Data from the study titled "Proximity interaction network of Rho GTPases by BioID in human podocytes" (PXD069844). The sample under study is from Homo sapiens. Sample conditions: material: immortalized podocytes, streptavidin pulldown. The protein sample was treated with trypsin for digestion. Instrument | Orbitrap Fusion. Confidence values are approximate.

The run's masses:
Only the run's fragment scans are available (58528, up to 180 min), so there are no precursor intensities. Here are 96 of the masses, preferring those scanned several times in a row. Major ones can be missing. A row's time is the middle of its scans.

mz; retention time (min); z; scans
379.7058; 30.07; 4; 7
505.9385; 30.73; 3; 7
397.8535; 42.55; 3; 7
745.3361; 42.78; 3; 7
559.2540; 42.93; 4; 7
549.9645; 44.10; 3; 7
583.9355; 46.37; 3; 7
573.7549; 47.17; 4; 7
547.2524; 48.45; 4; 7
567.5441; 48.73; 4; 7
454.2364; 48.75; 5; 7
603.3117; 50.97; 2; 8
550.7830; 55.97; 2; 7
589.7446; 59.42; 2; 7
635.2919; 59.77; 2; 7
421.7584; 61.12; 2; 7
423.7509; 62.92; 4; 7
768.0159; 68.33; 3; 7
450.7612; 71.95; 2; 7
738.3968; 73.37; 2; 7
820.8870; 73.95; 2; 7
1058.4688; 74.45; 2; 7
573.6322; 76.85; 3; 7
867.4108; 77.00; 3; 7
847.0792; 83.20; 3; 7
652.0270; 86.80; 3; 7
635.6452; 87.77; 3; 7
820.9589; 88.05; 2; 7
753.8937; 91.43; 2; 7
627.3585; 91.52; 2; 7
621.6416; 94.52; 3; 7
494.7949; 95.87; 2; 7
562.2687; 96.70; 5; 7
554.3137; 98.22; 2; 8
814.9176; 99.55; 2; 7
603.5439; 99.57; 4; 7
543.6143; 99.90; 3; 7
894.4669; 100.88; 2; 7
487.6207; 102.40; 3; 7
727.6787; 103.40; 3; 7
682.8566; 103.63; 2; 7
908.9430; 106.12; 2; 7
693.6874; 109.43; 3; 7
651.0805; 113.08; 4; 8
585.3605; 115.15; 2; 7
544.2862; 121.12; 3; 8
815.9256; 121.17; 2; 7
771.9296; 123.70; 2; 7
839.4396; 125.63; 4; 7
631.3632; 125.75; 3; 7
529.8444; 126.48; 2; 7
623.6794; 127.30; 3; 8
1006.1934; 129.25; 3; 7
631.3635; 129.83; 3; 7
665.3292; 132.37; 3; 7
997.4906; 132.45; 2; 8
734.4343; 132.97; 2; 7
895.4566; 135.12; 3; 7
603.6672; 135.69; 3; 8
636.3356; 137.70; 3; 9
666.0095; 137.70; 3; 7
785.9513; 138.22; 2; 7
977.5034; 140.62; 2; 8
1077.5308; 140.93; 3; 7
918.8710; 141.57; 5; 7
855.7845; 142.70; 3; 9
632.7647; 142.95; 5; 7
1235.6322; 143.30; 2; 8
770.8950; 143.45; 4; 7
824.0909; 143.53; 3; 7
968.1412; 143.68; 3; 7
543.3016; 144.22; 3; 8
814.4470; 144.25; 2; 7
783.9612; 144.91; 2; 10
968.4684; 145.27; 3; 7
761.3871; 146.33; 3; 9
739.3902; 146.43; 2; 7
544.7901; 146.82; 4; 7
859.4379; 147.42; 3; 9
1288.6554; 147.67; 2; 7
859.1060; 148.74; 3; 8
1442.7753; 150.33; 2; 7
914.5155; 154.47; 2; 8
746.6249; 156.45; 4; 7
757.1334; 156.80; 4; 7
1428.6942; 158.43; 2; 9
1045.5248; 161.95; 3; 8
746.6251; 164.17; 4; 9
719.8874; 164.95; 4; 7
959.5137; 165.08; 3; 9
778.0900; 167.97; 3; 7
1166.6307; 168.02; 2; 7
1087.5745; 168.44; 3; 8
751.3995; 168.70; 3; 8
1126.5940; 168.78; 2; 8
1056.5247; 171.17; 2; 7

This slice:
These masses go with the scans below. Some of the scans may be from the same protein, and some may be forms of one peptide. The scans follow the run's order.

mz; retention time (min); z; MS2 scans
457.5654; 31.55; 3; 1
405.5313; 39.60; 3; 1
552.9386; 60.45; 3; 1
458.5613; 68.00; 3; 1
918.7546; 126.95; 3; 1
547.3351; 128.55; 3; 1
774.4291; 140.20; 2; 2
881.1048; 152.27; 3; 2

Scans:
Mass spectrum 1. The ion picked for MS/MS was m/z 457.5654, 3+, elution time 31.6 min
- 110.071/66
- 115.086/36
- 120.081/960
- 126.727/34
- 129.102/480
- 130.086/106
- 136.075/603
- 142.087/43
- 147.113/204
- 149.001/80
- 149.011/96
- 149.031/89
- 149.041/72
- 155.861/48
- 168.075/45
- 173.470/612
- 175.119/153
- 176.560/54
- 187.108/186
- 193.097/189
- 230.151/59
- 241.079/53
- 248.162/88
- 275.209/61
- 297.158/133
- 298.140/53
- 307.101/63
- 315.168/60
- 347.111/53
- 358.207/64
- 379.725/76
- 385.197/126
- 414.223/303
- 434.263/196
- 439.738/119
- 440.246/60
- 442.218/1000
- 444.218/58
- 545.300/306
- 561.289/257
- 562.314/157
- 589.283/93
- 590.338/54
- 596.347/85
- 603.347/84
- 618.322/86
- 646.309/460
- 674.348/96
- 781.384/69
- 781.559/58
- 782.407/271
Possible peptides: {"RGGGGGFGYQK(+58.01)TK": "75%"}
Labelled peaks: 147.113 (y1) | 248.162 (y2) | 434.263 (y3) | 562.314 (y4) | 782.407 (y6) | 385.197 (b5) | 193.097 (b5(2+)) | 442.218 (b6) | 589.283 (b7) | 646.309 (b8) | 129.102 (y1-H2O) | 130.086 (y1-NH3) | 230.151 (y2-H2O) | 545.300 (y4-NH3) | 414.223 (a6) | 561.289 (a7) | 315.168 (internal-QK(+58.01)) | 120.081 (F immonium) | 136.075 (Y immonium)

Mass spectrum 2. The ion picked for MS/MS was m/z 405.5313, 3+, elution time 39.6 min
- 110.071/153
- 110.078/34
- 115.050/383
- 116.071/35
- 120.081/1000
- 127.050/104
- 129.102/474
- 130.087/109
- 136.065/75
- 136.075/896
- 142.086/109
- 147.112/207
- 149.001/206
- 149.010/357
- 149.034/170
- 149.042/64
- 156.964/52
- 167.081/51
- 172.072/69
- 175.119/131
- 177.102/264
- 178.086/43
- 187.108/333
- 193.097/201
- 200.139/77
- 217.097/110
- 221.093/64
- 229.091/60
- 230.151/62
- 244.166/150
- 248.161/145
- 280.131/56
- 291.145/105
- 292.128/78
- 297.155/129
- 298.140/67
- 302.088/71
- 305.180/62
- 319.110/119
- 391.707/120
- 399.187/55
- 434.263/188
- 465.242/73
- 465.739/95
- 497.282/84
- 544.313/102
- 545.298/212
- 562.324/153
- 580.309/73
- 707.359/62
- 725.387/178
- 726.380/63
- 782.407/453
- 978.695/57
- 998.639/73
Possible peptides: {"GGGGGFGYQK(+58.01)TK": "75%"}
Labelled peaks: 147.112 (y1) | 248.161 (y2) | 434.263 (y3) | 562.324 (y4) | 725.387 (y5) | 782.407 (y6) | 391.707 (y6(2+)) | 465.242 (y7(2+)) | 115.050 (b2) | 172.072 (b3) | 229.091 (b4) | 129.102 (y1-H2O) | 130.087 (y1-NH3) | 230.151 (y2-H2O) | 116.071 (y2-NH3(2+)) | 544.313 (y4-H2O) | 545.298 (y4-NH3) | 193.097 (internal-GY-CO) | 221.093 (internal-GY) | 292.128 (internal-YQ) | 120.081 (F immonium) | 136.075 (Y immonium)

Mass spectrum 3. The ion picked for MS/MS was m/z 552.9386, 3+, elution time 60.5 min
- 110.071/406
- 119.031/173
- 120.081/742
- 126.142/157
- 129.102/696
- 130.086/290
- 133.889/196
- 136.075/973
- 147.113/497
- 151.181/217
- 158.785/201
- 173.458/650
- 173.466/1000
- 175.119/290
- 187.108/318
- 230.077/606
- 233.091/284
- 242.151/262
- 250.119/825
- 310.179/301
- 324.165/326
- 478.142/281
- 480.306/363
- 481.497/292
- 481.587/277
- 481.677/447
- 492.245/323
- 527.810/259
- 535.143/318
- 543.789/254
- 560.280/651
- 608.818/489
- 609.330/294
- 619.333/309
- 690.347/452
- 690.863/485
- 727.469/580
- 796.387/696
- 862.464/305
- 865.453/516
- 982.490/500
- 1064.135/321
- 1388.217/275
Possible peptides: {"NYFLHK(+58.01)SAQEAYK": "75%"}
Labelled peaks: 147.113 (y1) | 310.179 (y2) | 796.387 (y7) | 982.490 (y8) | 560.280 (y9(2+)) | 690.347 (y11(2+)) | 129.102 (y1-H2O) | 130.086 (y1-NH3) | 492.245 (y4-H2O) | 250.119 (a2) | 110.071 (H immonium) | 120.081 (F immonium) | 136.075 (Y immonium)

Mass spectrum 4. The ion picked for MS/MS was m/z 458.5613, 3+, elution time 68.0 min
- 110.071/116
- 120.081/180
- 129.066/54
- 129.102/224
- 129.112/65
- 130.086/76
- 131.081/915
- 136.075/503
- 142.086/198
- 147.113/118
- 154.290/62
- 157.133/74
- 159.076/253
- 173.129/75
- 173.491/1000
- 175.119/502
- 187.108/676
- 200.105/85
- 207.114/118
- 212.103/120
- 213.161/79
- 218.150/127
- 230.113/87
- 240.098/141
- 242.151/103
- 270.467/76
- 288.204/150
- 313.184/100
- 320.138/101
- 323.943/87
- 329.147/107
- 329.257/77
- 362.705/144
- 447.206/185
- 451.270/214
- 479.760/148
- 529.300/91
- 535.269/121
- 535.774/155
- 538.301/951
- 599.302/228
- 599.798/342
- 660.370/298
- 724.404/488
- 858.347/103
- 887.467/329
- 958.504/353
Possible peptides: {"SAQEAYK(+58.01)SYIR": "75%"}
Labelled peaks: 175.119 (y1) | 288.204 (y2) | 451.270 (y3) | 538.301 (y4) | 724.404 (y5) | 362.705 (y5(2+)) | 887.467 (y6) | 958.504 (y7) | 479.760 (y7(2+)) | 159.076 (b2) | 535.269 (y8-H2O(2+)) | 599.302 (y9-H2O(2+)) | 599.798 (y9-NH3(2+)) | 131.081 (a2) | 200.105 (internal-AQ) | 329.147 (internal-AQE) | 136.075 (Y immonium) | 535.774 (y8-H2O(2+) iso1)

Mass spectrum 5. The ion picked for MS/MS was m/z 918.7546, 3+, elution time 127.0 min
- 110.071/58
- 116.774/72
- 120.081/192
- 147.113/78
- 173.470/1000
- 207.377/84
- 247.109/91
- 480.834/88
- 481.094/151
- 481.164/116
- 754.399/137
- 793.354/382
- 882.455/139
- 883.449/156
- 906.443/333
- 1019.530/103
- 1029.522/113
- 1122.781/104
Possible peptides: {"RTTTFFQFC(+58.01)NADSGTLLC(+58.01)TDVAAR": "90%"}
Labelled peaks: 793.354 (y7) | 906.443 (y8) | 1019.530 (y9) | 754.399 (b6) | 882.455 (b7) | 1029.522 (b8) | 120.081 (F immonium)

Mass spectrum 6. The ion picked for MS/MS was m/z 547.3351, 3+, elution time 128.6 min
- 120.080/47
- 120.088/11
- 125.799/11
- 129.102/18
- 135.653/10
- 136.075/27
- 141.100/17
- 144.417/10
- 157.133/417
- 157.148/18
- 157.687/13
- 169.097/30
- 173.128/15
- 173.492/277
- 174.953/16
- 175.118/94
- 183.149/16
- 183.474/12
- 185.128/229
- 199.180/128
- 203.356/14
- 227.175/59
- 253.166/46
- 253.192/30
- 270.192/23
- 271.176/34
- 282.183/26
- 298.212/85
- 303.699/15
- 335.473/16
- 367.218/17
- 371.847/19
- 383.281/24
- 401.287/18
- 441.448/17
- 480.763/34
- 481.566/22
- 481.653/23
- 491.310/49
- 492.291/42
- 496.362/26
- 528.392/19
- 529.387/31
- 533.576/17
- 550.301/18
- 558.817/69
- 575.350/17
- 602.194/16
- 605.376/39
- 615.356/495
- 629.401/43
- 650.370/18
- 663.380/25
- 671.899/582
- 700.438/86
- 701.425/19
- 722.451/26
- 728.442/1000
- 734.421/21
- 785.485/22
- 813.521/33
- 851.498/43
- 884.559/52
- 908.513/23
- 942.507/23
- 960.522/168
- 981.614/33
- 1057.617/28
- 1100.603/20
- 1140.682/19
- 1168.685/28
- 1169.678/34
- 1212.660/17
Possible peptides: {"ALLILRPEELGFLR": "99%"}
Labelled peaks: 175.118 (y1) | 492.291 (y4) | 605.376 (y5) | 734.421 (y6) | 960.522 (y8) | 480.763 (y8(2+)) | 558.817 (y9(2+)) | 615.356 (y10(2+)) | 671.899 (y11(2+)) | 728.442 (y12(2+)) | 185.128 (b2) | 298.212 (b3) | 270.192 (y2-H2O) | 271.176 (y2-NH3) | 942.507 (y8-H2O) | 550.301 (y9-NH3(2+)) | 1212.660 (y10-NH3) | 663.380 (y11-NH3(2+)) | 157.133 (a2) | 199.180 (internal-LL-CO) | 227.175 (internal-LL) | 496.362 (internal-LILR) | 120.080 (F immonium)

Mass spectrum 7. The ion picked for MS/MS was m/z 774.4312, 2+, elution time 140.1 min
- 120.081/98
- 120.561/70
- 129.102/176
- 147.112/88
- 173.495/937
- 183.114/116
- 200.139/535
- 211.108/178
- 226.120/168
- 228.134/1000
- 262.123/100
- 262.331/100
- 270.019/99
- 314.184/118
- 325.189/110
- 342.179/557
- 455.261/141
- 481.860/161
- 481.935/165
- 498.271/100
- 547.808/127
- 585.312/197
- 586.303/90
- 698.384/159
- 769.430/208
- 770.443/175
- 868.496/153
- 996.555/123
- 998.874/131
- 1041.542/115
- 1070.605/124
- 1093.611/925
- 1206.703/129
Possible peptides: {"NLNLPQVALSFGFK": "99%"}
Labelled peaks: 147.112 (y1) | 498.271 (y4) | 585.312 (y5) | 698.384 (y6) | 769.430 (y7) | 868.496 (y8) | 996.555 (y9) | 1093.611 (y10) | 1206.703 (y11) | 228.134 (b2) | 342.179 (b3) | 455.261 (b4) | 129.102 (y1-H2O) | 211.108 (b2-NH3) | 200.139 (a2) | 314.184 (a3) | 226.120 (internal-PQ) | 325.189 (internal-NLP) | 120.081 (F immonium)

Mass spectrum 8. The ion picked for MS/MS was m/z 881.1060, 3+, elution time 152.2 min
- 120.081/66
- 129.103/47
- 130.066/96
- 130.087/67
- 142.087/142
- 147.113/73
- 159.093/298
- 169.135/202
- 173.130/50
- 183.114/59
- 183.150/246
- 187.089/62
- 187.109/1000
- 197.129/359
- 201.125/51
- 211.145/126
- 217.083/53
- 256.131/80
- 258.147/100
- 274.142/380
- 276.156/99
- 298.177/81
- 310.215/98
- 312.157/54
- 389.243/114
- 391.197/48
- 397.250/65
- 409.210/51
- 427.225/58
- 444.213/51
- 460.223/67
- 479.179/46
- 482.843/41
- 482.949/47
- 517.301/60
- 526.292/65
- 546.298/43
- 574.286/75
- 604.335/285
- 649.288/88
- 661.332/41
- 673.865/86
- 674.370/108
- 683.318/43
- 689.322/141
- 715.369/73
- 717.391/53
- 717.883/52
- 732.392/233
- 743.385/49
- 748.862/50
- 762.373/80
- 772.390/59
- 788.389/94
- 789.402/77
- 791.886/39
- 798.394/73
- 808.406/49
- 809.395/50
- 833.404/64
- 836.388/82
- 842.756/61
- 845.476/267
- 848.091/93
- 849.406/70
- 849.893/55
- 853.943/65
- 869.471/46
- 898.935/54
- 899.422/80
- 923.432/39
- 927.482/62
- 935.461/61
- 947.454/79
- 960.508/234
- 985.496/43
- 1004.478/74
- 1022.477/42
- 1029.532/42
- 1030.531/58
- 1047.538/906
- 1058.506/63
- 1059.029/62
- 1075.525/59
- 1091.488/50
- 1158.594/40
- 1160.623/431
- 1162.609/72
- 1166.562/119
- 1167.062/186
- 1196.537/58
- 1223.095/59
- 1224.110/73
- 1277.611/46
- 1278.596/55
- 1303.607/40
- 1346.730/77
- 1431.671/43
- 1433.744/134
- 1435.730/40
Possible peptides: {"VPLSEFDFSWSK(+58.01)ISDIQSQLEK": "75%"}
Labelled peaks: 147.113 (y1) | 276.156 (y2) | 389.243 (y3) | 517.301 (y4) | 604.335 (y5) | 732.392 (y6) | 845.476 (y7) | 960.508 (y8) | 1047.538 (y9) | 1160.623 (y10) | 1346.730 (y11) | 673.865 (y11(2+)) | 1433.744 (y12) | 717.391 (y12(2+)) | 853.943 (y14(2+)) | 927.482 (y15(2+)) | 1058.506 (y17(2+)) | 1166.562 (y19(2+)) | 1223.095 (y20(2+)) | 848.091 (y21(3+)) | 197.129 (b2) | 310.215 (b3) | 397.250 (b4) | 526.292 (b5) | 788.389 (b7) | 935.461 (b8) | 1022.477 (b9) | 898.935 (b15(2+)) | 129.103 (y1-H2O) | 130.087 (y1-NH3) | 258.147 (y2-H2O) | 130.066 (y2-NH3(2+)) | 715.369 (y6-NH3) | 1029.532 (y9-H2O) | 1030.531 (y9-NH3) | 1004.478 (b9-H2O) | 1277.611 (b11-H2O) | 169.135 (a2) | 173.130 (internal-LS-CO) | 183.114 (internal-LS-H2O) | 183.150 (internal-PL-CO) | 201.125 (internal-LS) | 211.145 (internal-PL) | 217.083 (internal-SE) | 256.131 (internal-SK(+58.01)-H2O) | 274.142 (internal-SK(+58.01)) | 298.177 (internal-PLS) | 444.213 (internal-SDIQ) | 460.223 (internal-WSK(+58.01)) | 479.179 (internal-SEFD) | 689.322 (internal-PLSEFD) | 120.081 (F immonium) | 159.093 (W immonium) | 674.370 (y11(2+) iso1) | 1167.062 (y19(2+) iso1)

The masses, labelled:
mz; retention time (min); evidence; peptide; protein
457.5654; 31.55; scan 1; RGGGGGFGYQK(+58.01)TK (uncertain); DDX18, if the peptide is right
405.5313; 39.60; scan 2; GGGGGFGYQK(+58.01)TK (uncertain); DDX18, if the peptide is right
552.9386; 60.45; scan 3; NYFLHK(+58.01)SAQEAYK (uncertain); DDX18, if the peptide is right
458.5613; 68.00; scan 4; SAQEAYK(+58.01)SYIR (uncertain); DDX18, if the peptide is right
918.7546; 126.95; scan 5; RTTTFFQFC(+58.01)NADSGTLLC(+58.01)TDVAAR; DDX18
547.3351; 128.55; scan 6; ALLILRPEELGFLR; DDX18
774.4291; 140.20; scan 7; NLNLPQVALSFGFK; DDX18
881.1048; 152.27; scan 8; VPLSEFDFSWSK(+58.01)ISDIQSQLEK (uncertain); DDX18, if the peptide is right

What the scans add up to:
- Scans 5, 6 and 7: 3 peptides of ATP-dependent RNA helicase DDX18 (DDX18, Q9NVP1). These scans cover residues 464-487, 526-539 and 603-616 of its 670 residues. Scans 1, 2, 3, 4 and 8 may belong here too.